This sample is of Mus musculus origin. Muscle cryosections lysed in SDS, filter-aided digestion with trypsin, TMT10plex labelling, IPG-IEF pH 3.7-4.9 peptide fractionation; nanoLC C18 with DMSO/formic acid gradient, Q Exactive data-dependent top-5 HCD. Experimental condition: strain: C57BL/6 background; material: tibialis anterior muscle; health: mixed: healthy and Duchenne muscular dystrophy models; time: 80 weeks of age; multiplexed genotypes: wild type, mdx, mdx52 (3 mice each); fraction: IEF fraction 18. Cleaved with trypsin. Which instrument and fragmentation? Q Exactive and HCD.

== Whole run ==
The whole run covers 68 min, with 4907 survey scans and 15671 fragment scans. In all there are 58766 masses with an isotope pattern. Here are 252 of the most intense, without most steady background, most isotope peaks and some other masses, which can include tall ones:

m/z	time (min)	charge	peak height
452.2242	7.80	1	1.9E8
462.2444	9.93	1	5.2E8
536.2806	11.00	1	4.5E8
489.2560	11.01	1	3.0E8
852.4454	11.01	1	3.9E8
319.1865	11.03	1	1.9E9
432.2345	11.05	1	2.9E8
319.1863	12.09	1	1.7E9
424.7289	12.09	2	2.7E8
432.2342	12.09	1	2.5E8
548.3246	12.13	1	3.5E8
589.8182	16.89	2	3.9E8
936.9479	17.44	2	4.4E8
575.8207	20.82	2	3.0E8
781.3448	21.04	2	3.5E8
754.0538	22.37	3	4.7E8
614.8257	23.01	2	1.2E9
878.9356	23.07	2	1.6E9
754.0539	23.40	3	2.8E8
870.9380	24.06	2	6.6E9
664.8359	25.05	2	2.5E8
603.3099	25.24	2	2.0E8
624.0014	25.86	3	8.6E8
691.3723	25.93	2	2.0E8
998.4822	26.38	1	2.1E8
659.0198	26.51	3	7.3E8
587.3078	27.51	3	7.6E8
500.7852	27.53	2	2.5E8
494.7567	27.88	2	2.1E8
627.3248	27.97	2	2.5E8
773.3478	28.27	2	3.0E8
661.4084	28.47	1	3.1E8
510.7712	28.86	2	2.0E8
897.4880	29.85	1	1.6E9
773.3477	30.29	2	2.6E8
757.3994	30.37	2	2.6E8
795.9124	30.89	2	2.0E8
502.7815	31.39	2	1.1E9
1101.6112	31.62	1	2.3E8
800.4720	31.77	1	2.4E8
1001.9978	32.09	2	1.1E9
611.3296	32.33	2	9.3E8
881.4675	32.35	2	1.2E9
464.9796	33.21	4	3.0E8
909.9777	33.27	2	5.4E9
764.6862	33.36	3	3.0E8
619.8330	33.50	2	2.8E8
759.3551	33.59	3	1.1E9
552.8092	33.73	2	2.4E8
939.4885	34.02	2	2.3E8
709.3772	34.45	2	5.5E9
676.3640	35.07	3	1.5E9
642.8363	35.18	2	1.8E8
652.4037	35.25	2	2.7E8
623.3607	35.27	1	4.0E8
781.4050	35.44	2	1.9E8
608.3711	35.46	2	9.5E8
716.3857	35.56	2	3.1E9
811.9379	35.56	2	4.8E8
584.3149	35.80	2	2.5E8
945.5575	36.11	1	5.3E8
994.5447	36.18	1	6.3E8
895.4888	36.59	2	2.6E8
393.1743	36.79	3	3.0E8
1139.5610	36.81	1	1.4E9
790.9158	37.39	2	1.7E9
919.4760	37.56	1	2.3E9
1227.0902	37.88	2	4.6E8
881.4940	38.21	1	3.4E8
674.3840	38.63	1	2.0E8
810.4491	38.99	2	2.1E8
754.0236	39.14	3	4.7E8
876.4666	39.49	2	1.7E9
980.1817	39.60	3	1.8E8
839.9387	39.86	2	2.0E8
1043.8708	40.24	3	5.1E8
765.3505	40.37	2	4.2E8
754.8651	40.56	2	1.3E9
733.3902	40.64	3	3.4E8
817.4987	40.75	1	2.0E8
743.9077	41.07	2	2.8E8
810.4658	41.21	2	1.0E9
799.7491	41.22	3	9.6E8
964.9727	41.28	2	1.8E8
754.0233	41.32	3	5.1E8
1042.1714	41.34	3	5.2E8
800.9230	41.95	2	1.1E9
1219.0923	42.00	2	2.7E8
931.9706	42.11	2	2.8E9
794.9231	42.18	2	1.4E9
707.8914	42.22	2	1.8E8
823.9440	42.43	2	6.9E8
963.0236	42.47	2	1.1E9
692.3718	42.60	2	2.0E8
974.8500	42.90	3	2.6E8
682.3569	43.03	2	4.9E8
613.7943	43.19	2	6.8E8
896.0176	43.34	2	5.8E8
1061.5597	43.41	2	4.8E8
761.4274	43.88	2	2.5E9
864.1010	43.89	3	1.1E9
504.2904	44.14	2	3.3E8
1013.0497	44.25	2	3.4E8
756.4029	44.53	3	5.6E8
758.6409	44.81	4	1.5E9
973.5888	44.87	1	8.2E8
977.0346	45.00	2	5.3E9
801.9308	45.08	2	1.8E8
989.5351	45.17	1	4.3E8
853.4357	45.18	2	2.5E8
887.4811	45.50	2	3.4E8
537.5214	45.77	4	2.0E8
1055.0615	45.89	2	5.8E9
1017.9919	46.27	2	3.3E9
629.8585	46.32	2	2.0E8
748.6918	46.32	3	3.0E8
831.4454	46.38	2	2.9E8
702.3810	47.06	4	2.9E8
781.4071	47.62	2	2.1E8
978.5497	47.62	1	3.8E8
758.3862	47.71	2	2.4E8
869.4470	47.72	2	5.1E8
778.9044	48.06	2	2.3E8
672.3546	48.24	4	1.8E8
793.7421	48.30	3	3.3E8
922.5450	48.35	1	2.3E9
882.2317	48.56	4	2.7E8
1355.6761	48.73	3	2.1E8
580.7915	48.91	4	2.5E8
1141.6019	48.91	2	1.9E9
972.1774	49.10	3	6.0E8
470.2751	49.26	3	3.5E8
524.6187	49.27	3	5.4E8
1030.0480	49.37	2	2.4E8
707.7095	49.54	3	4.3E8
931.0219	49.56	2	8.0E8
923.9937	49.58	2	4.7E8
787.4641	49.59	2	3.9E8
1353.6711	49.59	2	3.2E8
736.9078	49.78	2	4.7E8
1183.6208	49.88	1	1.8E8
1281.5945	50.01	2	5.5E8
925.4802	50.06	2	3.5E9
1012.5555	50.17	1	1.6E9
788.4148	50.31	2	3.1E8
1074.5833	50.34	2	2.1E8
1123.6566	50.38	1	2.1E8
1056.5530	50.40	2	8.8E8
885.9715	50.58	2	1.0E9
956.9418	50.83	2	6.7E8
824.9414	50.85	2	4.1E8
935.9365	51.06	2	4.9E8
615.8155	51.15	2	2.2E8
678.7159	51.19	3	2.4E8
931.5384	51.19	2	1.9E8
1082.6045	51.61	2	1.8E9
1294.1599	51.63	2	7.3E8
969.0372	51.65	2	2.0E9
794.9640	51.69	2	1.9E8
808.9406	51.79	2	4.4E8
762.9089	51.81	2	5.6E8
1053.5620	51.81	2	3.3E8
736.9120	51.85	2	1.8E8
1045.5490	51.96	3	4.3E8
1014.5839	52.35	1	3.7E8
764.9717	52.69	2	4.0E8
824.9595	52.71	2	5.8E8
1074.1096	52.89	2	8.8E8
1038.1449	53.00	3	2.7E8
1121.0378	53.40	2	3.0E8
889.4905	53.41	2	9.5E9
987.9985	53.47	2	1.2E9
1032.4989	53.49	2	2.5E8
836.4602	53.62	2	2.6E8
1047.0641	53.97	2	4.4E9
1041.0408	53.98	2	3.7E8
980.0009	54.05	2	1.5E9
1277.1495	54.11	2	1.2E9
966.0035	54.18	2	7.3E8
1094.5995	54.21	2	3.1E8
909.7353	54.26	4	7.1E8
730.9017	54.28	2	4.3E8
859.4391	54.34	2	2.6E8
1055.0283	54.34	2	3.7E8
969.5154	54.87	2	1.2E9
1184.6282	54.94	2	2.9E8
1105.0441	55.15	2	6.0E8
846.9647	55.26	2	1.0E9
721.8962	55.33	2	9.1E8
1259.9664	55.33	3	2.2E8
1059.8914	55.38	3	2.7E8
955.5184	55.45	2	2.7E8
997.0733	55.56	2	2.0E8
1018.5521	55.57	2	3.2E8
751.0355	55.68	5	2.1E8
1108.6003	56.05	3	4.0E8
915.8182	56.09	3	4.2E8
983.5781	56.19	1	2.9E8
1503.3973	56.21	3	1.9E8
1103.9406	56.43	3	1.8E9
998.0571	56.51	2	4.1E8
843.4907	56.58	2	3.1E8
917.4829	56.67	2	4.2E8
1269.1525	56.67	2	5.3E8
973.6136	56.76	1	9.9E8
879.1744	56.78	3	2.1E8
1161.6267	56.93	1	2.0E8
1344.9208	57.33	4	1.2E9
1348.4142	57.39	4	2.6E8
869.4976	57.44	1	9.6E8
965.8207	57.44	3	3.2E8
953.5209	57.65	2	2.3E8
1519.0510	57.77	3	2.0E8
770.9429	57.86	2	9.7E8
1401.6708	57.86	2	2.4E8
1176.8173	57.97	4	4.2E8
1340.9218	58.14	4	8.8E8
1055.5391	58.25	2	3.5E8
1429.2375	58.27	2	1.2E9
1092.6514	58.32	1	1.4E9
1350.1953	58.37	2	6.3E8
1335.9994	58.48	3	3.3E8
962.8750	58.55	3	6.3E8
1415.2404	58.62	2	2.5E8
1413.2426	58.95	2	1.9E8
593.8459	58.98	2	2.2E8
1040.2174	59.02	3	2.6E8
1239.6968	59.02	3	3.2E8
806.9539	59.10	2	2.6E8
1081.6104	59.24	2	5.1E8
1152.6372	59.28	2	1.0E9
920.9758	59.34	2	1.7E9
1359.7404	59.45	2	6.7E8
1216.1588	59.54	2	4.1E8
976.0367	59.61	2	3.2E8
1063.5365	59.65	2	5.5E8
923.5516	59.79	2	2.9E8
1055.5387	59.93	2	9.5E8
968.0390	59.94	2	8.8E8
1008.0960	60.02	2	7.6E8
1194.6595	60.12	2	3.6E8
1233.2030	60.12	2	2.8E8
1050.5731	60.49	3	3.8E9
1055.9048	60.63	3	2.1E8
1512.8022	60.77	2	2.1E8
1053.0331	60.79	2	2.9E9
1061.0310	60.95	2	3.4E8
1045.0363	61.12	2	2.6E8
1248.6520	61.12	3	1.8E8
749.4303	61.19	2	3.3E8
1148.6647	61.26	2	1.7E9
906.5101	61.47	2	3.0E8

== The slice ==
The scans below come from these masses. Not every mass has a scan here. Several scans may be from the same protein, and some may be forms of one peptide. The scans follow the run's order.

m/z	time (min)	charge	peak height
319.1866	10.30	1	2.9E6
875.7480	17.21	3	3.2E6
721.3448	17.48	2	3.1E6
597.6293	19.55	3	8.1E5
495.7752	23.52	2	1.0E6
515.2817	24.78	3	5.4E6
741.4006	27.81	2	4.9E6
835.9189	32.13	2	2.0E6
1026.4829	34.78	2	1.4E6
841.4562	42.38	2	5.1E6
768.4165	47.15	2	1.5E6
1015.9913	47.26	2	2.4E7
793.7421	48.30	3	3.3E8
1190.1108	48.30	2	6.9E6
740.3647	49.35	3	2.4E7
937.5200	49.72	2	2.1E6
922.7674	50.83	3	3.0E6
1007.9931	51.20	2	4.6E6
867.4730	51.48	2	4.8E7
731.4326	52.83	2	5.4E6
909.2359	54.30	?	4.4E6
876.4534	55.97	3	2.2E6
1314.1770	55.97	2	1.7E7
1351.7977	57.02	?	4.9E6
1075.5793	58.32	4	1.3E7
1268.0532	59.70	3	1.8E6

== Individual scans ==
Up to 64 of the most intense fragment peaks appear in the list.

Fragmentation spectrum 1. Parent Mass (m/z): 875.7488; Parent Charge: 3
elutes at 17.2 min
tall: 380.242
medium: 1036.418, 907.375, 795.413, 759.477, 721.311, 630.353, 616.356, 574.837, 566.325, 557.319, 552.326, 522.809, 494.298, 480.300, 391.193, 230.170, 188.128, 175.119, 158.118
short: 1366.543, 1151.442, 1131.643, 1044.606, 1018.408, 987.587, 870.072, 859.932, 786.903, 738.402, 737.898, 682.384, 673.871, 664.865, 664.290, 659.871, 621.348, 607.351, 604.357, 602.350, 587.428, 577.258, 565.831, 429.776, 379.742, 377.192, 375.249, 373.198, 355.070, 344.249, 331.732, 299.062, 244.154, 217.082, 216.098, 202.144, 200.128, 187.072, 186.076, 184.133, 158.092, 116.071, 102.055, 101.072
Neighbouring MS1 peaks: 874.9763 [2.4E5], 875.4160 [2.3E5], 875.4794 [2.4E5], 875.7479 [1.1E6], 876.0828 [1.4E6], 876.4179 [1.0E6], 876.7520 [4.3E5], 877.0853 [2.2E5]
Shortlist:
- [TMT6plex]-K[TMT6plex]GDVEGSQSQDEGEGSGESER 0.99
Protein: Structural maintenance of chromosomes protein 3 (Smc3, Q9CW03)
Fragment ions: b3++ at 380.242; b5++ at 494.298; y9 at 907.375; y7 at 721.311; b8++ at 630.353; y1 at 175.119; y10 at 1036.418; b3 at 759.477; b11++ at 795.413; whole tag at 230.170; y3 at 391.193; b6++ at 522.809; b7++ at 566.325; b7-H2O++ at 557.319; y11 at 1151.442; precursor-NH3+++ at 870.072; b8-H2O++ at 621.348; b9++ at 673.871; y5 at 577.258; b5 at 987.587; y13 at 1366.543; b10++ 13C at 738.402; b1 at 587.428; imm. Q at 101.072; y10-H2O at 1018.408; int. EG at 187.072; b10++ at 737.898; b9-H2O++ at 664.865; b11-NH3++ at 786.903; b4++ at 429.776; int. ES at 217.082; y6 at 664.290; y1-NH3 at 158.092; b7 at 1131.643; b12++ at 859.932; b6 at 1044.606; imm. E at 102.055; int. SQ at 216.098

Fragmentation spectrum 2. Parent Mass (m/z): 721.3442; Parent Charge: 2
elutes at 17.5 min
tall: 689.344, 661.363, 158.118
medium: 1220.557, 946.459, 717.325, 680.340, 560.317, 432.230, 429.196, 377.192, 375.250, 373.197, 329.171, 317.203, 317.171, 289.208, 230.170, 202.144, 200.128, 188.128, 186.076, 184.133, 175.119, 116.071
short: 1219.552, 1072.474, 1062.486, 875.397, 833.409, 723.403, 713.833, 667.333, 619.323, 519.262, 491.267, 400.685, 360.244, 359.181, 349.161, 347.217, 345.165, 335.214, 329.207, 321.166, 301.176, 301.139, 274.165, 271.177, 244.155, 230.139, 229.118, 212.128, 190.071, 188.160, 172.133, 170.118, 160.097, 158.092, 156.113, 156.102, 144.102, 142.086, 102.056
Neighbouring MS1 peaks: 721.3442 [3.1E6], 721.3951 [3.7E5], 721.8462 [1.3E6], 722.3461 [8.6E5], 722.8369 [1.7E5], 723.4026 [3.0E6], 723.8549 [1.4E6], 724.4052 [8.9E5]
Shortlist:
- [TMT6plex]-SDSM[Oxidation]DTGAGSIR 0.99
Protein: ATPase inhibitor, mitochondrial (Atp5if1, O35143)
Fragment ions: precursor-CH4SO++ at 689.344; y7 at 661.363; b2 at 432.230; b5-CH4SO at 717.325; y1 at 175.119; whole tag at 230.170; y10-CH4SO at 946.459; y6 at 560.317; a1 at 289.208; b1 at 317.203; y1-NH3 at 158.092; b3 at 519.262; a3 at 491.267; b7-CH4SO at 875.397; y2-NH3 at 271.177

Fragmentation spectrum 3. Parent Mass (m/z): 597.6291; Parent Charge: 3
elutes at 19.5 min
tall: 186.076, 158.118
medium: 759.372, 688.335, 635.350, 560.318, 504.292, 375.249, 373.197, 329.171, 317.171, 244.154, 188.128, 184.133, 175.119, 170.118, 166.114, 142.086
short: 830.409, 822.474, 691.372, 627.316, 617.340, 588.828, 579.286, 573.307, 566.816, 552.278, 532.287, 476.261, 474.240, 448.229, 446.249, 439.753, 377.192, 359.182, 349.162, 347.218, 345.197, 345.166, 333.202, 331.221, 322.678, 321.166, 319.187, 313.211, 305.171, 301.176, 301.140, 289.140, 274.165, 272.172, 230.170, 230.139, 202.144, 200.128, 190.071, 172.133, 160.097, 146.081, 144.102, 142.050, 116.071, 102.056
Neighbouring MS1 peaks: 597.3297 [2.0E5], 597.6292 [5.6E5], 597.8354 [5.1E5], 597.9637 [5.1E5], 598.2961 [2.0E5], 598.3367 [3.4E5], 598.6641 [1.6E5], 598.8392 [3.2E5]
Shortlist:
- [TMT6plex]-DEVDAAESTPTDRR 0.99
Protein: Band 4.1-like protein 3 (Epb41l3, Q9WV92)
Fragment ions: y6++ at 373.197; y2++ at 166.114; b4 at 688.335; y1 at 175.119; b5 at 759.372; b6 at 830.409; y2 at 331.221; b2 at 474.240; imm. E at 102.056; whole tag at 230.170; y5++ at 322.678; b1 at 345.197; b3 at 573.307; y3 at 446.249; y2-H2O at 313.211; y5-NH3 at 627.316; y10++ at 552.278

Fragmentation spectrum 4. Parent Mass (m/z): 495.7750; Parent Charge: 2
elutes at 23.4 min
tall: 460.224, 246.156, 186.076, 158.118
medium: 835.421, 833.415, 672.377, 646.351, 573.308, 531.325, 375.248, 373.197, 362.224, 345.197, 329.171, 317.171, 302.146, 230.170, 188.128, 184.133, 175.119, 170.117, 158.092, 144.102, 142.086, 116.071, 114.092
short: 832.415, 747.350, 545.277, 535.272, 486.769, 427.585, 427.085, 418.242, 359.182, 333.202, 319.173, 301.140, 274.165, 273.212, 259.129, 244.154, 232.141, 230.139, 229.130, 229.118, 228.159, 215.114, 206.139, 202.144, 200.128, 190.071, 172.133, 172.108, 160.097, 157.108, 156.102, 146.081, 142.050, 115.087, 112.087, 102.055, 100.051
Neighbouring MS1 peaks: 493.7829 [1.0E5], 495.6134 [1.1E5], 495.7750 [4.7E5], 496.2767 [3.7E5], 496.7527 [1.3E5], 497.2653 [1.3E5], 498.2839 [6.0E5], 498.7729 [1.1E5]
Shortlist:
- [TMT6plex]-DDIVSGR 0.99
Protein: Band 4.1-like protein 3 (Epb41l3, Q9WV92)
Fragment ions: b2 at 460.224; y1 at 175.119; b3 at 573.308; y5 at 531.325; y1-NH3 at 158.092; b1 at 345.197; whole tag at 230.170; y6 at 646.351; y3-NH3 at 302.146; b4 at 672.377; y2-NH3 at 215.114; imm. R-NH3 at 112.087; y2 at 232.141; y3 at 319.173; y1-H2O at 157.108; y4 at 418.242; precursor-H2O++ at 486.769

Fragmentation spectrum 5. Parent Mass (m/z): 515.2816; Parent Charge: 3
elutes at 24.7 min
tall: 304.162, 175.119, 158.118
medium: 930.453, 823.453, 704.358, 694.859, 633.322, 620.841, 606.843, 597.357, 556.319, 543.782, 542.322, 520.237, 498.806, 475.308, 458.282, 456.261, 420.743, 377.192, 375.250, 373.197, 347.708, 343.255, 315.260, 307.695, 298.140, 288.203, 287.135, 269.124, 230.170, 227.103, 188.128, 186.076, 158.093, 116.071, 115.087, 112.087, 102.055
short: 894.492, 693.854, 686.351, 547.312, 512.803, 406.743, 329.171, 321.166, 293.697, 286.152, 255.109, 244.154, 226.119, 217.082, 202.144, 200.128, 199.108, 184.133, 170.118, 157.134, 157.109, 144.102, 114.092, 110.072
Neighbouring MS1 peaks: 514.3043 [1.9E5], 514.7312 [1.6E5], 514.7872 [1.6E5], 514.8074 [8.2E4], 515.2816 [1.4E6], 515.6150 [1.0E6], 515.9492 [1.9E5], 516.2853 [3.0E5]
Shortlist:
- [TMT6plex]-IDRPEAISEER 0.99
Protein: Small COPII coat GTPase SAR1B (Sar1b, Q9CQC9)
Fragment ions: y1 at 175.119; y2 at 304.162; b2 at 458.282; whole tag at 230.170; b3-NH3 at 597.357; imm. R-NH3 at 112.087; y4 at 520.237; y8 at 930.453; b9++ at 620.841; y6 at 704.358; y1-NH3 at 158.093; b5++ at 420.743; int. PE at 227.103; imm. E at 102.055; y5 at 633.322; b6++ at 456.261; b4-NH3++ at 347.708; b1 at 343.255; b3++ at 307.695; y2-NH3 at 287.135; b8++ at 556.319; a1 at 315.260; b5-NH3 at 823.453; y9++ at 543.782; int. PEA at 298.140; b8-H2O++ at 547.312; int. SE at 217.082; y1-H2O at 157.109; int. PE-CO at 199.108; b6-NH3 at 894.492; b7++ at 512.803; y2-H2O at 286.152; y6-H2O at 686.351

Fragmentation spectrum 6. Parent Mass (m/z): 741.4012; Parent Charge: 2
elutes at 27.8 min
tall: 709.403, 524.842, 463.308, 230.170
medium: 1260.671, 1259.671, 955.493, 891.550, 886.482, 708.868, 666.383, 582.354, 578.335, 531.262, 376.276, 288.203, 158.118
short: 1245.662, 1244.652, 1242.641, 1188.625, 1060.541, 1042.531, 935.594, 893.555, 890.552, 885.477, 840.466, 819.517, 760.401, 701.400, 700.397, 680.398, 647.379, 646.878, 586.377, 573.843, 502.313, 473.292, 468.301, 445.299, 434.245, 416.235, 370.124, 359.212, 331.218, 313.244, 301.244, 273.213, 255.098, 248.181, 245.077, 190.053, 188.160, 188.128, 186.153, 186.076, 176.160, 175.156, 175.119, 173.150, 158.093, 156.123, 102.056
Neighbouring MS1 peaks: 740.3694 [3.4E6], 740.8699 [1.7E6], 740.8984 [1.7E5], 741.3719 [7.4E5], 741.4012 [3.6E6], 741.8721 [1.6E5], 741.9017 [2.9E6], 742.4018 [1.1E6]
Shortlist:
- [Acetyl]-M[Oxidation]EDIK[TMT6plex]DSK[TMT6plex] 0.99
Protein: Ectonucleoside triphosphate diphosphohydrolase 1 (Entpd1, P55772)
Fragment ions: precursor-CH4SO++ at 709.403; y2 at 463.308; whole tag at 230.170; y5++ at 524.842; b6-CH4SO at 955.493; y3 at 578.335; y1 at 376.276; y6++ at 582.354; int. DIK[TMT6plex] at 586.377; y4++ at 468.301; y7++ 13C at 647.379; y7++ at 646.878; b5-CH4SO at 840.466; y4 at 935.594; b3-CH4SO at 370.124; b1 at 190.053; int. DIK[TMT6plex]D at 701.400; b2-CH4SO at 255.098; imm. E at 102.056; y6-NH3++ at 573.843; y2-H2O at 445.299; b7-CH4SO at 1042.531

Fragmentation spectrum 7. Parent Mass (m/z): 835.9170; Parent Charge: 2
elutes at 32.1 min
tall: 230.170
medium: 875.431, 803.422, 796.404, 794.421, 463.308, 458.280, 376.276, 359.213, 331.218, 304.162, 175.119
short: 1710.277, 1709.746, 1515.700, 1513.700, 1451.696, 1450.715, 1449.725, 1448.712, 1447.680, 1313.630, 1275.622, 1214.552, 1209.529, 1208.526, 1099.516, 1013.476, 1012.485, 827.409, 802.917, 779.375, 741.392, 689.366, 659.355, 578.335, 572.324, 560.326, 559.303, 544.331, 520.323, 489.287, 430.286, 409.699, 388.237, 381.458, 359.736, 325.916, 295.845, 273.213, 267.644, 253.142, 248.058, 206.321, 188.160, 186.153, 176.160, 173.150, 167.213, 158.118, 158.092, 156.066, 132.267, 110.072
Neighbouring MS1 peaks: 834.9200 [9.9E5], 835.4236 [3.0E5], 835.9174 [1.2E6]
Shortlist:
- [TMT6plex]-EVNSTDW[Dioxidation]DSK[TMT6plex] 0.90
Protein: Charged multivesicular body protein 7 (Chmp7, Q8R1T1)
Fragment ions: whole tag at 230.170; b1 at 359.213; y2 at 463.308; a1 at 331.218; b2 at 458.280; y1 at 376.276; y4 at 796.404; b6 at 875.431; b8 13C at 1209.529; b8 at 1208.526; b3 at 572.324; a2 at 430.286; y3-H2O at 560.326; b4 at 659.355; precursor-NH3++ at 827.409; y3 at 578.335; y4-NH3 at 779.375; y7 at 1099.516; a3 at 544.331; y6 at 1012.485

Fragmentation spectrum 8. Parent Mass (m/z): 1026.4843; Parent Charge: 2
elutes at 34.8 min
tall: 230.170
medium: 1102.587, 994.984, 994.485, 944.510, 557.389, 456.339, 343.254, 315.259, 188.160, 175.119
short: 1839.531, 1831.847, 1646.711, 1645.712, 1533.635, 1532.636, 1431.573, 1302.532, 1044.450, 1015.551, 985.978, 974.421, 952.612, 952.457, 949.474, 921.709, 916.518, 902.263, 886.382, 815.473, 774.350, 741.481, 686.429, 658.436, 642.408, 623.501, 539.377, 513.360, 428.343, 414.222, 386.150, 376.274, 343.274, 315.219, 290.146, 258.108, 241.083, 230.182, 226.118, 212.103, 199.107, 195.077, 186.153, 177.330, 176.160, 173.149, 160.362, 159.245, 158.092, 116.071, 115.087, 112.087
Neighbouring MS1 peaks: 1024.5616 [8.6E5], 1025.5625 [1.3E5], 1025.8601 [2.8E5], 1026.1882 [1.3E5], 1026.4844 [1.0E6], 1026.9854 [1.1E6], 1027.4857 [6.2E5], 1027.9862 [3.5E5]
Shortlist:
- [TMT6plex]-ILTEEEASPQC[Carbamidomethyl]QM[Oxidation]DR 0.99
Protein: NCK-interacting protein with SH3 domain (Nckipsd, Q9ESJ4)
Fragment ions: whole tag at 230.170; b1 at 343.254; y1 at 175.119; a1 at 315.259; b2 at 456.339; precursor-CH4SO++ at 994.485; b8 at 1102.587; b3 at 557.389; b6 at 944.510; y7-CH4SO at 886.382; b7 at 1015.551; y14-CH4SO 13C at 1646.711; b5 at 815.473; y9-CH4SO at 1044.450; int. PQ at 226.118; b4 at 686.429; imm. R-NH3 at 112.087; y14-CH4SO at 1645.712; y1-NH3 at 158.092; a2 at 428.343; y13-CH4SO 13C at 1533.635; a6 at 916.518; y11-CH4SO at 1302.532; int. PQC[Carbamidomethyl] at 386.150; y2 at 290.146; b3-H2O at 539.377; a4 at 658.436; y12-CH4SO at 1431.573; y13-CH4SO at 1532.636

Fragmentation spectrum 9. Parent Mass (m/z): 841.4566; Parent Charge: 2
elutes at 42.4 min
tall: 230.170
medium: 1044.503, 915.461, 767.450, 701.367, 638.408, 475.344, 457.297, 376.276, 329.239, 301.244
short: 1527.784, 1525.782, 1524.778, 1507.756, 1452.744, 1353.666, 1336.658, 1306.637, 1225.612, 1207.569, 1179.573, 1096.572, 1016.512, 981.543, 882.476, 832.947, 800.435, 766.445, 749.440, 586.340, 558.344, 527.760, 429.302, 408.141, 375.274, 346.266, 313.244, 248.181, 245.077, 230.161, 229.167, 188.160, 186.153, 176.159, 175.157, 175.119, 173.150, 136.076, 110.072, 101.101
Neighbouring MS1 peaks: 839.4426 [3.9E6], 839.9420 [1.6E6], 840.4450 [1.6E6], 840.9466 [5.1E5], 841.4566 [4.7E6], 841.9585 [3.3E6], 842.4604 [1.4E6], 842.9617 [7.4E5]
Shortlist:
- [TMT6plex]-VQEDVDEYVK[TMT6plex] 0.99
Protein: Reticulocalbin-2 (Rcn2, Q8BP92)
Fragment ions: whole tag at 230.170; y1 at 376.276; b4 at 701.367; b1 at 329.239; a1 at 301.244; b6 at 915.461; b2 at 457.297; y4 at 767.450; y3 at 638.408; y2 at 475.344; b7 at 1044.503; b3 at 586.340; y6 at 981.543; y5 at 882.476; b8 at 1207.569; imm. Y at 136.076; a3 at 558.344; b5 at 800.435; b9 at 1306.637; y7 at 1096.572; y9-NH3 at 1336.658; y4-H2O at 749.440; int. ED at 245.077; y8 at 1225.612; int. DEY at 408.141; a2 at 429.302; a7 at 1016.512; a8 at 1179.573; y9 at 1353.666; precursor-NH3++ at 832.947

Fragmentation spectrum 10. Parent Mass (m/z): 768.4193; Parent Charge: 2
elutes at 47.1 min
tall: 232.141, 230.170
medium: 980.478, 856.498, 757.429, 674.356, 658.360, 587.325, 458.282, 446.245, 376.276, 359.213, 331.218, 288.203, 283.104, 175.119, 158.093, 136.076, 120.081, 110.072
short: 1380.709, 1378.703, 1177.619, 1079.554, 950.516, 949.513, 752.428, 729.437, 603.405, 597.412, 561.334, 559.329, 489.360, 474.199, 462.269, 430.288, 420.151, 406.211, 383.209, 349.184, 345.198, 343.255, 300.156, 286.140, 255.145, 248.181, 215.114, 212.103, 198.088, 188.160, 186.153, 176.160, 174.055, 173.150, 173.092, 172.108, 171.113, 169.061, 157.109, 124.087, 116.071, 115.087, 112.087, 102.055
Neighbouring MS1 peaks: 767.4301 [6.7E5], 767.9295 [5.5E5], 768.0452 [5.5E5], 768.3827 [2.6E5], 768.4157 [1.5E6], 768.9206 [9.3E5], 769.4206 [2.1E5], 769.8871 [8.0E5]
Shortlist:
- [TMT6plex]-EVEAVVYLGDGR 0.99
Protein: 2-(3-amino-3-carboxypropyl)histidine synthase subunit 1 (Dph1, Q5NCQ5)
Fragment ions: whole tag at 230.170; y2 at 232.141; y1 at 175.119; b1 at 359.213; b4 at 658.360; b5 at 757.429; b3 at 587.325; imm. Y at 136.076; y1-NH3 at 158.093; a1 at 331.218; b6 at 856.498; b2 at 458.282; a3 at 559.329; y2-NH3 at 215.114; imm. R-NH3 at 112.087; a2 at 430.288; int. AV at 171.113; int. LGD at 286.140; y11 at 1177.619; a5 at 729.437; y1-H2O at 157.109; y9 at 949.513; int. VEA at 300.156; imm. E at 102.055

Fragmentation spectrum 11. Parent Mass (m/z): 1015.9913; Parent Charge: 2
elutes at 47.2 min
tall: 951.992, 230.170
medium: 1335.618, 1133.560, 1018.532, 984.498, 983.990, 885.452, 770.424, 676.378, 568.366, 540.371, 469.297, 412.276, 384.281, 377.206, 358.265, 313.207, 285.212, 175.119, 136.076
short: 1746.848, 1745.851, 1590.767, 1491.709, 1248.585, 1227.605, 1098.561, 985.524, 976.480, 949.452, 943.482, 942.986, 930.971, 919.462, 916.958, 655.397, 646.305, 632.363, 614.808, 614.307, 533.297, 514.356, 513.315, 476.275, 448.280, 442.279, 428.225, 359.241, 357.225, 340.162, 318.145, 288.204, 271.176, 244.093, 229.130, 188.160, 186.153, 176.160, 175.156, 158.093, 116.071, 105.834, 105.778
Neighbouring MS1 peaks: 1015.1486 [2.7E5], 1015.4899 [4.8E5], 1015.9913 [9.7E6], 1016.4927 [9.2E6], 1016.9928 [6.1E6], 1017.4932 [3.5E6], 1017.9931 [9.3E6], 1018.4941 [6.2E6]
Shortlist:
- [TMT6plex]-M[Oxidation]VGVSDDVNEYAM[Oxidation]ALR 0.90
Protein: E3 ubiquitin-protein ligase RNF123 (Rnf123, Q5XPI3)
Fragment ions: whole tag at 230.170; b3-CH4SO at 469.297; b7-CH4SO at 885.452; y1 at 175.119; b4-CH4SO at 568.366; y9-CH4SO at 1018.532; b2-CH4SO at 412.276; b6-CH4SO at 770.424; b1 at 377.206; y6-CH4SO at 676.378; precursor-CH4SO++ 13C at 984.498; y10-CH4SO at 1133.560; y12-CH4SO at 1335.618; precursor-CH4SO++ at 983.990; imm. Y at 136.076; y14-CH4SO at 1491.709; y1-NH3 at 158.093; b10-CH4SO at 1227.605; y3 at 359.241; y2-NH3 at 271.176; b5-CH4SO at 655.397; b4 at 632.363; b7 at 949.452; y4-CH4SO at 442.279; b3 at 533.297; y5-CH4SO at 513.315; b9-CH4SO at 1098.561; y8-CH4SO at 919.462; y2 at 288.204; a2 at 448.280; b2 at 476.275; y11-CH4SO at 1248.585

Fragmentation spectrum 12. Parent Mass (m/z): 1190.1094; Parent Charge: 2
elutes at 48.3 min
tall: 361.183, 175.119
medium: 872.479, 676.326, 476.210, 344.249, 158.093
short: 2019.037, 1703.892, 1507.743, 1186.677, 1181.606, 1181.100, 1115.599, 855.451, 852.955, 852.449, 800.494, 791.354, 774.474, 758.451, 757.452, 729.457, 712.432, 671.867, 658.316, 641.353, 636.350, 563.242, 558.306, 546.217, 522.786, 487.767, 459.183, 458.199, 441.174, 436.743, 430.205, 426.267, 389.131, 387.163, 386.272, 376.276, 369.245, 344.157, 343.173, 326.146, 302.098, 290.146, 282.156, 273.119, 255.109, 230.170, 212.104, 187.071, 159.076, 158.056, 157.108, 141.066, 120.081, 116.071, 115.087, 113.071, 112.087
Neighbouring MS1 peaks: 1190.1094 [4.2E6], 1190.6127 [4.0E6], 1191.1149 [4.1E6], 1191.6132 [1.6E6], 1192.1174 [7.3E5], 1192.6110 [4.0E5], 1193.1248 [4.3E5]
Shortlist:
- [TMT6plex]-RGTGGVDTAAVGAVFDISN[Deamidated]ADR 0.99
Protein: Creatine kinase M-type (Ckm, P07310)
Fragment ions: y3 at 361.183; y1 at 175.119; b7 at 872.479; y6 at 676.326; y4 at 476.210; y1-NH3 at 158.093; b16 at 1703.892; b7-NH3 at 855.451; whole tag at 230.170; precursor-NH3++ at 1181.606; b1 at 386.272; y2-NH3 at 273.119; b16++ 13C at 852.955; b19 at 2019.037; y15 at 1507.743; imm. R-NH3 at 112.087; y3-NH3 at 344.157; y4-H2O at 458.199; y4-NH3 at 459.183; b13++ at 671.867; b16++ at 852.449; precursor-H2O++ at 1181.100; b12++ at 636.350; int. N[Deamidated]A at 187.071; y3-H2O at 343.173; y5 at 563.242; int. GT-H2O at 141.066; b10 at 1115.599; b5-NH3 at 641.353; a6 at 729.457; y6-H2O at 658.316; int. GT at 159.076; y1-H2O at 157.108; int. N[Deamidated]AD at 302.098; y2 at 290.146; y7 at 791.354; int. SN[Deamidated]AD at 389.131; y5-NH3 at 546.217; b2-NH3 at 426.267; b6 at 757.452; imm. F at 120.081

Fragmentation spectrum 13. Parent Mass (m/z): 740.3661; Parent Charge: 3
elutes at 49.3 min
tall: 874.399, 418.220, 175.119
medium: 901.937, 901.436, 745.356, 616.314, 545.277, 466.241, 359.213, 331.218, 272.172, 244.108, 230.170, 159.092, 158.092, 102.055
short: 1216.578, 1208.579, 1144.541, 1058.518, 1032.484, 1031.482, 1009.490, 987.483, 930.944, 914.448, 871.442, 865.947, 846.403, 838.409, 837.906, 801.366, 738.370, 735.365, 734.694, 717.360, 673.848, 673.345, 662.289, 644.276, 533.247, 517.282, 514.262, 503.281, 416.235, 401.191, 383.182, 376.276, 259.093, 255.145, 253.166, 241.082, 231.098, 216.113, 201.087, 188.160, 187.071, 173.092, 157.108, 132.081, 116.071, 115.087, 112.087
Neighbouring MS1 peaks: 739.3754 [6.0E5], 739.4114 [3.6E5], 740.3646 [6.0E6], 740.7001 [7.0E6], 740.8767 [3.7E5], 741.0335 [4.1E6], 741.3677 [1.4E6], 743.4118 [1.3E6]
Shortlist:
- [TMT6plex]-EGEAEELATELREDGWR 0.99
Protein: Serine/threonine-protein kinase SBK2 (Sbk2, P0C5K1)
Fragment ions: y3 at 418.220; y1 at 175.119; b6 at 874.399; whole tag at 230.170; b5 at 745.356; b3 at 545.277; b14++ 13C at 901.937; b4 at 616.314; y7++ at 466.241; b14++ at 901.436; imm. E at 102.055; b1 at 359.213; y1-NH3 at 158.092; a1 at 331.218; imm. W at 159.092; int. GW at 244.108; b7 at 987.483; int. LRED at 514.262; y4 at 533.247; imm. R-NH3 at 112.087; y5 at 662.289; y11++ 13C at 673.848; a6 at 846.403; y11++ at 673.345; a3 at 517.282; int. EA at 201.087; y16++ at 930.944; a5 at 717.360; int. GW-CO at 216.113; b8 at 1058.518; y14++ 13C at 838.409; int. EE-H2O at 241.082; y1-H2O at 157.108; b2 at 416.235; int. EE at 259.093; int. GE at 187.071; y7-NH3 at 914.448; precursor-NH3+++ at 734.694; y5-H2O at 644.276; int. TE at 231.098; y9-NH3 at 1144.541; int. AT at 173.092; y14++ at 837.906; y3-NH3 at 401.191; y6-NH3 at 801.366

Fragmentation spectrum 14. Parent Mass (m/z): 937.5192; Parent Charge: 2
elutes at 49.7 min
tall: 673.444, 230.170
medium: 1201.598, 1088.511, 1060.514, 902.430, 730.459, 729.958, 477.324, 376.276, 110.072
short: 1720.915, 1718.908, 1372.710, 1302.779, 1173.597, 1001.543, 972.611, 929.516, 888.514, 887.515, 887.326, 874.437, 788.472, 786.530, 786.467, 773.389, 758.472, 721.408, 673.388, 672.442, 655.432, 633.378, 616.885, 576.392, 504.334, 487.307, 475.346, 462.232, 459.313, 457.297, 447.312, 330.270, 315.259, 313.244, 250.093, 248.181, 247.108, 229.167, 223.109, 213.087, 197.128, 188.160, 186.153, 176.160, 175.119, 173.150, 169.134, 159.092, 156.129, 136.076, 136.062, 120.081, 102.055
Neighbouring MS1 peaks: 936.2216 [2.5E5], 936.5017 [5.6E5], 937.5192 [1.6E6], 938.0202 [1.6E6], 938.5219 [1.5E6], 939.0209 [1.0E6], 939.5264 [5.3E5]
Shortlist:
- [TMT6plex]-AEDK[Succinyl]EWIPVTK[TMT6plex] 0.90
Protein: Small ribosomal subunit protein uS5 (Rps2, P25444)
Fragment ions: whole tag at 230.170; y4 at 673.444; y1 at 376.276; y2 at 477.324; b6 at 1088.511; b5 at 902.430; a6 at 1060.514; b7 at 1201.598; y5 at 786.530; a5 at 874.437; b4 at 773.389; a7 at 1173.597; y3 at 576.392; int. PV-CO at 169.134; y2-H2O at 459.313; y6 at 972.611; imm. W at 159.092; int. PV at 197.128; y4-H2O at 655.432; imm. E at 102.055

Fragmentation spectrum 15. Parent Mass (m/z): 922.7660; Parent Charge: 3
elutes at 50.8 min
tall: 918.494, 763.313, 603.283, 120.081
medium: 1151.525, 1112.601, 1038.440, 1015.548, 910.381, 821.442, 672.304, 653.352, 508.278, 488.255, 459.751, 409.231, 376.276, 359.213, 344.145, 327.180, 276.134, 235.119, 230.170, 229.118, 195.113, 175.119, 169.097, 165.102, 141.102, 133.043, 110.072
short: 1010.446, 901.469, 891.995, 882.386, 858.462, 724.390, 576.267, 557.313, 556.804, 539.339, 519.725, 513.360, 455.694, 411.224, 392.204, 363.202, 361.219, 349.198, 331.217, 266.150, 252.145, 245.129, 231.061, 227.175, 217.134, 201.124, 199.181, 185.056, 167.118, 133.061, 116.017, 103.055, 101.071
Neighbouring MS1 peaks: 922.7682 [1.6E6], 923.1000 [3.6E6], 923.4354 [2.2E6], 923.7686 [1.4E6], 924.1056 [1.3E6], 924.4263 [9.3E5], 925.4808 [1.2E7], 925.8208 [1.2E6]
Shortlist:
- [TMT6plex]-EEDC[Carbamidomethyl]FQILDDC[Carbamidomethyl]PPPPAPFPHR 0.99
Protein: Myosin light chain kinase 2, skeletal/cardiac muscle (Mylk2, Q8VCR8)
Fragment ions: imm. F at 120.081; b4 at 763.313; b3 at 603.283; y8 at 918.494; y8++ at 459.751; b6 at 1038.440; y5 at 653.352; y9 at 1015.548; y7 at 821.442; whole tag at 230.170; y1 at 175.119; y10 at 1112.601; y3 at 409.231; int. FQ at 276.134; b2 at 488.255; imm. H at 110.072; b5 at 910.381; int. PP at 195.113; y9++ at 508.278; imm. C(cam) at 133.043; int. LD at 229.118; int. PH at 235.119; b7 at 1151.525; int. LDD at 344.145; b1 at 359.213; y5++ at 327.180; int. PA-CO at 141.102; int. PA at 169.097; y3-NH3 at 392.204; y6 at 724.390; int. PPPA at 363.202; int. PP-CO at 167.118; int. IL-CO at 199.181; int. PPA at 266.150; y7++ at 411.224; int. LD-CO at 201.124; int. PF-CO at 217.134; int. IL at 227.175; y10++ at 556.804; imm. Q at 101.071; int. DD at 231.061; a6 at 1010.446; a1 at 331.217; y8-NH3 at 901.469; a5 at 882.386; int. PF at 245.129

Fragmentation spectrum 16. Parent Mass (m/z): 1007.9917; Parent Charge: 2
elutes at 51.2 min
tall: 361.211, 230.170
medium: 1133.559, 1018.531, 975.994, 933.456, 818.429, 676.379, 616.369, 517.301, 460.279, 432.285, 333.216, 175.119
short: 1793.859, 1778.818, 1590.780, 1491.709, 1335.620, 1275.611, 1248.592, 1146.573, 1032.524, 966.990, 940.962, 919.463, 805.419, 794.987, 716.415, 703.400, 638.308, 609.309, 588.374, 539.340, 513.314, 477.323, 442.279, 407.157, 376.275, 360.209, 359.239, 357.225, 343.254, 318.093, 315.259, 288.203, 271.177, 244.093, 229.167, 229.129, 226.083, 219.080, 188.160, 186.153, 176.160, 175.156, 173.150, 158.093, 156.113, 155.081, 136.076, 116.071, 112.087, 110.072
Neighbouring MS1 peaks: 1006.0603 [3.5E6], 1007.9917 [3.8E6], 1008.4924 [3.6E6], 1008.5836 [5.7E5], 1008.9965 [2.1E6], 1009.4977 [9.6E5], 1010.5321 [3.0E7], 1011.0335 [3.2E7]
Relative to scan 11, this peptide measures about 16.00 Da lighter. The peaks in common include that scan's y1, y2 and y3. Shifted by that mass: scan 11's b1 to 361.211, b2 to 460.279, b3 to 517.301, b4 to 616.369, b7 to 933.456.
Shortlist:
- [TMT6plex]-MVGVSDDVNEYAM[Oxidation]ALR 0.99
Protein: E3 ubiquitin-protein ligase RNF123 (Rnf123, Q5XPI3)
Fragment ions: whole tag at 230.170; b1 at 361.211; precursor-CH4SO++ at 975.994; a1 at 333.216; b3 at 517.301; b2 at 460.279; y1 at 175.119; b7 at 933.456; b4 at 616.369; y9-CH4SO at 1018.531; y10-CH4SO at 1133.559; b6 at 818.429; a2 at 432.285; y6-CH4SO at 676.379; imm. Y at 136.076; b12-H2O at 1491.709; a4 at 588.374; y12-CH4SO at 1335.620; y1-NH3 at 158.093; b8 at 1032.524; y15-CH4SO at 1590.780; y3 at 359.239; b5 at 703.400; b10 at 1275.611; int. NE at 244.093; y4-CH4SO at 442.279; y5-CH4SO at 513.314; b9 at 1146.573; y2-NH3 at 271.177; int. NE-H2O at 226.083; y8-CH4SO at 919.463; int. NEY at 407.157; imm. R-NH3 at 112.087; y11-CH4SO at 1248.592; int. SDD at 318.093; y7-CH4SO at 805.419; y2 at 288.203; int. AM[Oxidation] at 219.080

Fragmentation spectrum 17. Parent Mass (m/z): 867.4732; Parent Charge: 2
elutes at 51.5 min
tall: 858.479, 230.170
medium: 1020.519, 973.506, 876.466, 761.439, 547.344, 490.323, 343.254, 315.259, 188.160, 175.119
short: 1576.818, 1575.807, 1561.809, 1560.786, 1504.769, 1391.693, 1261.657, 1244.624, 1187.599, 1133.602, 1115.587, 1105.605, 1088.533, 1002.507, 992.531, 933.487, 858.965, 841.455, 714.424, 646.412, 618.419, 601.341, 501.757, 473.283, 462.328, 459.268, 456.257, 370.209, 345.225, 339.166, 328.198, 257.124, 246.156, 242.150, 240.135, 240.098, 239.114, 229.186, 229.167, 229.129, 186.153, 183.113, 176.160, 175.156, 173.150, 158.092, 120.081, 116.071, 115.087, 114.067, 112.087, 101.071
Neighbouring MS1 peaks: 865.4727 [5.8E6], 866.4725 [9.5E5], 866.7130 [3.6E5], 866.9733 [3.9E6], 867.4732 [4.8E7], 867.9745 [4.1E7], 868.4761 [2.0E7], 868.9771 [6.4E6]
Shortlist:
- [TMT6plex]-LFGVDDGSLQQVAR 0.99
Protein: Immunity-related GTPase family M protein 3 (Igtp, Q9DCE9)
Fragment ions: whole tag at 230.170; y8 at 858.479; b1 at 343.254; a1 at 315.259; y9 at 973.506; y1 at 175.119; b3 at 547.344; b2 at 490.323; b6 at 876.466; b5 at 761.439; b8 at 1020.519; y13 at 1391.693; b4 at 646.412; a2 at 462.328; y12 at 1244.624; y10 at 1088.533; y2-NH3 at 229.129; a4 at 618.419; b8-H2O at 1002.507; y1-NH3 at 158.092; y2 at 246.156; int. QQ at 257.124; imm. Q at 101.071; precursor-NH3++ at 858.965; b7 at 933.487; int. LQ at 242.150; b10 at 1261.657; y3-NH3 at 328.198; b9 at 1133.602; imm. R-NH3 at 112.087; b9-H2O at 1115.587; y4 at 473.283; int. LQQ at 370.209; y6 at 714.424; y4-NH3 at 456.257; y8-NH3 at 841.455; a9 at 1105.605; y5 at 601.341; y3 at 345.225; imm. F at 120.081; y11 at 1187.599; a8 at 992.531

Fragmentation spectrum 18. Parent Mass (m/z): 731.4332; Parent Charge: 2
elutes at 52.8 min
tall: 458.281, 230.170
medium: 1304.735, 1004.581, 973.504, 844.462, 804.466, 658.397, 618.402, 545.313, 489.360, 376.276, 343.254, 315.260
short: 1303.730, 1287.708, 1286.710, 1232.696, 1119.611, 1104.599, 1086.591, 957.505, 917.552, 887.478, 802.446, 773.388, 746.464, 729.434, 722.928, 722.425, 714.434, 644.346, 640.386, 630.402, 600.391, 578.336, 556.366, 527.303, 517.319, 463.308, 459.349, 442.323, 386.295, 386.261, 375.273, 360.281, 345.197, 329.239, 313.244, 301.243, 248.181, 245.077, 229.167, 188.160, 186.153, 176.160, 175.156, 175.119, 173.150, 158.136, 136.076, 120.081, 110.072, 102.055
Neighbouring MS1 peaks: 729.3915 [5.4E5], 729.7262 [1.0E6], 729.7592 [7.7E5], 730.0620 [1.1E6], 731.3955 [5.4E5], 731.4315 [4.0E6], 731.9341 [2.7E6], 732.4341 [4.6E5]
Shortlist:
- [TMT6plex]-LDSLADELK[TMT6plex] 0.99
Protein: Sacsin (Sacs, Q9JLC8)
Fragment ions: whole tag at 230.170; b2 at 458.281; y1 at 376.276; b6 at 844.462; y3 at 618.402; y2 at 489.360; b1 at 343.254; b3 at 545.313; b7 at 973.504; a1 at 315.260; y7 at 1004.581; b4 at 658.397; y5 at 804.466; y3-H2O at 600.391; b5 at 729.434; a4 at 630.402; a3 at 517.319; y8 at 1119.611; b8 at 1086.591; b4-H2O at 640.386; y6 at 917.552; imm. E at 102.055; precursor-H2O++ 13C at 722.928; b3-H2O at 527.303; int. DE at 245.077; precursor-H2O++ at 722.425

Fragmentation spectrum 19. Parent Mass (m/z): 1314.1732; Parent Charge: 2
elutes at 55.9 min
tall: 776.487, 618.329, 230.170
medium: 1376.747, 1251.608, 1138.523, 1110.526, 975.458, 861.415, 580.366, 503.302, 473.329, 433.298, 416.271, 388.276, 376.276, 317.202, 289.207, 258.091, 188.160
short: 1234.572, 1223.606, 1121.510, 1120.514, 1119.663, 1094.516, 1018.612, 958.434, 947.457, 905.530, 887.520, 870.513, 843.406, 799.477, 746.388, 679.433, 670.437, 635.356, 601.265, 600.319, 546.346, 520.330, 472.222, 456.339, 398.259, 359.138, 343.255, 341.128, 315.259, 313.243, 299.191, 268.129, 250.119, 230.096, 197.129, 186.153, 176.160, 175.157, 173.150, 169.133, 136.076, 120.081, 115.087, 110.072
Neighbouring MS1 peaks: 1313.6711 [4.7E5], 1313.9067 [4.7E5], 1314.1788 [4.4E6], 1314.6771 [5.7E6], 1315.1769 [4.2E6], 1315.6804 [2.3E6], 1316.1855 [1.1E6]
Shortlist:
- [TMT6plex]-SVSDQDNYIPC[Carbamidomethyl]TLEPVFGK[TMT6plex] 0.99
Protein: Dysferlin (Dysf, Q9ESD7)
Fragment ions: whole tag at 230.170; y5 at 776.487; b4 at 618.329; y3 at 580.366; b1 at 317.202; b6 at 861.415; b7 at 975.458; y2 at 433.298; b8 at 1138.523; b2 at 416.271; y1 at 376.276; y10 at 1376.747; a1 at 289.207; a8 at 1110.526; a2 at 388.276; b9 at 1251.608; int. PC[Carbamidomethyl] at 258.091; b3 at 503.302; y6 at 905.530; int. PC[Carbamidomethyl]T at 359.138; b7-NH3 at 958.434; int. PC[Carbamidomethyl]TLE at 601.265; b5 at 746.388; imm. F at 120.081; y6-H2O at 887.520; int. PV-CO at 169.133; int. PV at 197.129; int. PC[Carbamidomethyl]T-H2O at 341.128; a9 at 1223.606; imm. Y at 136.076; b4-H2O at 600.319; int. IPC[Carbamidomethyl]T at 472.222; int. PC[Carbamidomethyl]-CO at 230.096; y4 at 679.433; y8 at 1119.663; a7 at 947.457; b6-H2O at 843.406; y7 at 1018.612; b8-H2O 13C at 1121.510; b8-H2O at 1120.514; b9-NH3 at 1234.572; b2-H2O at 398.259

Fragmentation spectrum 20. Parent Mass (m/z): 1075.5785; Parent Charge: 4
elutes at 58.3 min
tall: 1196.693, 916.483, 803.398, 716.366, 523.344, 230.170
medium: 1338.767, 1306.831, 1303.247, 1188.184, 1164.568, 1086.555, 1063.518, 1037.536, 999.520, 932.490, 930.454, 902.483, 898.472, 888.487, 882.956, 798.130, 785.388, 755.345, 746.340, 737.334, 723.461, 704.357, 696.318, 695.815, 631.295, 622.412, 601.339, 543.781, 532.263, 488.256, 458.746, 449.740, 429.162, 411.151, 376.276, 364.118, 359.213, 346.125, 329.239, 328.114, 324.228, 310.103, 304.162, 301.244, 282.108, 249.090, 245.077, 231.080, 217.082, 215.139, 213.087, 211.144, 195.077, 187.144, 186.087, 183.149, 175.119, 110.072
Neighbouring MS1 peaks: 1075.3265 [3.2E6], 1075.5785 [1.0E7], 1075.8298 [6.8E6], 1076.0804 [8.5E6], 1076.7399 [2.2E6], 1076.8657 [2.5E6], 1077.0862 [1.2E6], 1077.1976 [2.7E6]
Shortlist:
- [TMT6plex]-EELDSLM[Oxidation]TDETIANVPILILGNK[TMT6plex]IDRPEAISEER at M+1 0.90
Protein: Small COPII coat GTPase SAR1B (Sar1b, Q9CQC9)
Fragment ions: b6 at 916.483; b4 at 716.366; y19++ at 1196.693; b5 at 803.398; whole tag at 230.170; y2 at 304.162; b7 at 1063.518; b6-H2O at 898.472; y1 at 175.119; b5-H2O at 785.388; int. TDE-H2O at 328.114; b3 at 601.339; int. TD at 217.082; b2 at 488.256; y9 at 1086.555; y8 at 930.454; y19+++ at 798.130; int. TDE at 346.125; y22++ at 1338.767; int. PIL at 324.228; y19-NH3++ at 1188.184; int. PI at 211.144; int. PI-CO at 183.149; b7-CH4SO at 999.520; int. M[Oxidation]T at 249.090; int. DE at 245.077; y21++ at 1303.247; a6 at 888.487; y6 at 704.357; b1 at 359.213; b8 at 1164.568; int. TI-CO at 187.144; int. AN at 186.087; int. M[Oxidation]TD at 364.118; y9++ at 543.781; int. M[Oxidation]T-H2O at 231.080; int. TI at 215.139

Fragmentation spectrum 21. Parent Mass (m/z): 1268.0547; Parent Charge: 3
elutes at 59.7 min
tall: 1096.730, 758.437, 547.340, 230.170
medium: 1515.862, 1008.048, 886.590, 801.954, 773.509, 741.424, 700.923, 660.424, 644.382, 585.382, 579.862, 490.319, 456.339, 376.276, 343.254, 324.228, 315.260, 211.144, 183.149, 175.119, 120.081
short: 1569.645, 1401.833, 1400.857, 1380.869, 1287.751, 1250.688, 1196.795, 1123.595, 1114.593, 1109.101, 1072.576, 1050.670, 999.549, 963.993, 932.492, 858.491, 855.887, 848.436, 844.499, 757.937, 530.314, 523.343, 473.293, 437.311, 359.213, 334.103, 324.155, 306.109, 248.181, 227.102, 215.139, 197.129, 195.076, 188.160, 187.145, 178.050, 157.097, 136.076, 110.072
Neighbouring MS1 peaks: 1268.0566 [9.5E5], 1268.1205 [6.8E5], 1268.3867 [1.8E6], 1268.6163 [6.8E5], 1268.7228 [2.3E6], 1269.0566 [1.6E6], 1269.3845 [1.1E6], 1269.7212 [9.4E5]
Shortlist:
- [TMT6plex]-LLESK[TMT6plex]EELDSLM[Oxidation]TDETIANVPILILGNK[TMT6plex] 0.99
Protein: Small COPII coat GTPase SAR1B (Sar1b, Q9CQC9)
Fragment ions: whole tag at 230.170; y3 at 547.340; b9++ at 758.437; y8 at 1096.730; y4 at 660.424; y1 at 376.276; y5 at 773.509; b1 at 343.254; int. PI-CO at 183.149; int. PIL at 324.228; int. PI at 211.144; y6 at 886.590; b3 at 585.382; b8++ at 700.923; y2 at 490.319; b9 at 1515.862; a1 at 315.260; b7++ at 644.382; b10++ at 801.954; b2 at 456.339; b6++ at 579.862; int. PILI at 437.311; b11++ at 858.491; int. TI at 215.139; int. VP at 197.129; y11 at 1380.869; b7 at 1287.751; y2-NH3 at 473.293; int. TI-CO at 187.145; y3-NH3 at 530.314

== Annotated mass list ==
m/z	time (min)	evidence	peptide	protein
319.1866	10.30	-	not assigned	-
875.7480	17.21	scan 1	[TMT6plex]-K[TMT6plex]GDVEGSQSQDEGEGSGESER	Smc3
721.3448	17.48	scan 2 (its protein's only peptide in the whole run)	[TMT6plex]-SDSM[Oxidation]DTGAGSIR	Atp5if1 (rests on one peptide)
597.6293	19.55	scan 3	[TMT6plex]-DEVDAAESTPTDRR	Epb41l3
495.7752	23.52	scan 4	[TMT6plex]-DDIVSGR	Epb41l3
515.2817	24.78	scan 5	[TMT6plex]-IDRPEAISEER	Sar1b
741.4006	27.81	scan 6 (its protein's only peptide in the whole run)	[Acetyl]-M[Oxidation]EDIK[TMT6plex]DSK[TMT6plex]	Entpd1 (rests on one peptide)
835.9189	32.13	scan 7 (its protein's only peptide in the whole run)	[TMT6plex]-EVNSTDW[Dioxidation]DSK[TMT6plex]	Chmp7 (rests on one peptide)
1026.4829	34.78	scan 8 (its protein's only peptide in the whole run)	[TMT6plex]-ILTEEEASPQC[Carbamidomethyl]QM[Oxidation]DR	Nckipsd (rests on one peptide)
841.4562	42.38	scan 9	[TMT6plex]-VQEDVDEYVK[TMT6plex]	Rcn2
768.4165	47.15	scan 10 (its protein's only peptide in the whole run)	[TMT6plex]-EVEAVVYLGDGR	Dph1 (rests on one peptide)
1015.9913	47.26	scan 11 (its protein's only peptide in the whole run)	[TMT6plex]-M[Oxidation]VGVSDDVNEYAM[Oxidation]ALR	Rnf123 (rests on one peptide)
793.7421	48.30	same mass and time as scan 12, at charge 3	[TMT6plex]-RGTGGVDTAAVGAVFDISN[Deamidated]ADR	Ckm
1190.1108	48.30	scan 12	[TMT6plex]-RGTGGVDTAAVGAVFDISN[Deamidated]ADR	Ckm
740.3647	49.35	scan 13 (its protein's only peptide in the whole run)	[TMT6plex]-EGEAEELATELREDGWR	Sbk2 (rests on one peptide)
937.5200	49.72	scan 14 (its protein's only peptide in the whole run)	[TMT6plex]-AEDK[Succinyl]EWIPVTK[TMT6plex]	Rps2 (rests on one peptide)
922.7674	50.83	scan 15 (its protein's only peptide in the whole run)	[TMT6plex]-EEDC[Carbamidomethyl]FQILDDC[Carbamidomethyl]PPPPAPFPHR	Mylk2 (rests on one peptide)
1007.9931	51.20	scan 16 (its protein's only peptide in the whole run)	[TMT6plex]-MVGVSDDVNEYAM[Oxidation]ALR	Rnf123 (rests on one peptide)
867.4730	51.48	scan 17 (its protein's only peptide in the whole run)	[TMT6plex]-LFGVDDGSLQQVAR	Igtp (rests on one peptide)
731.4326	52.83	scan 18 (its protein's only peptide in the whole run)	[TMT6plex]-LDSLADELK[TMT6plex]	Sacs (rests on one peptide)
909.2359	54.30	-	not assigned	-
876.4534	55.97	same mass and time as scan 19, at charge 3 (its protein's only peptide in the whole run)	[TMT6plex]-SVSDQDNYIPC[Carbamidomethyl]TLEPVFGK[TMT6plex]	Dysf (rests on one peptide)
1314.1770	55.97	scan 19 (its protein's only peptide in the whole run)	[TMT6plex]-SVSDQDNYIPC[Carbamidomethyl]TLEPVFGK[TMT6plex]	Dysf (rests on one peptide)
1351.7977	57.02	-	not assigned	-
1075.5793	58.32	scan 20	[TMT6plex]-EELDSLM[Oxidation]TDETIANVPILILGNK[TMT6plex]IDRPEAISEER at M+1	Sar1b
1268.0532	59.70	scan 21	[TMT6plex]-LLESK[TMT6plex]EELDSLM[Oxidation]TDETIANVPILILGNK[TMT6plex]	Sar1b

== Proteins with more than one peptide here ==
- Scans 3 and 4: 2 peptides of Band 4.1-like protein 3 (Epb41l3, Q9WV92). These scans cover residues 219-225 and 717-730 of its 929 residues.
- Scans 5, 20 and 21: 3 peptides of Small COPII coat GTPase SAR1B (Sar1b, Q9CQC9). These scans cover residues 108-146 of its 198 residues.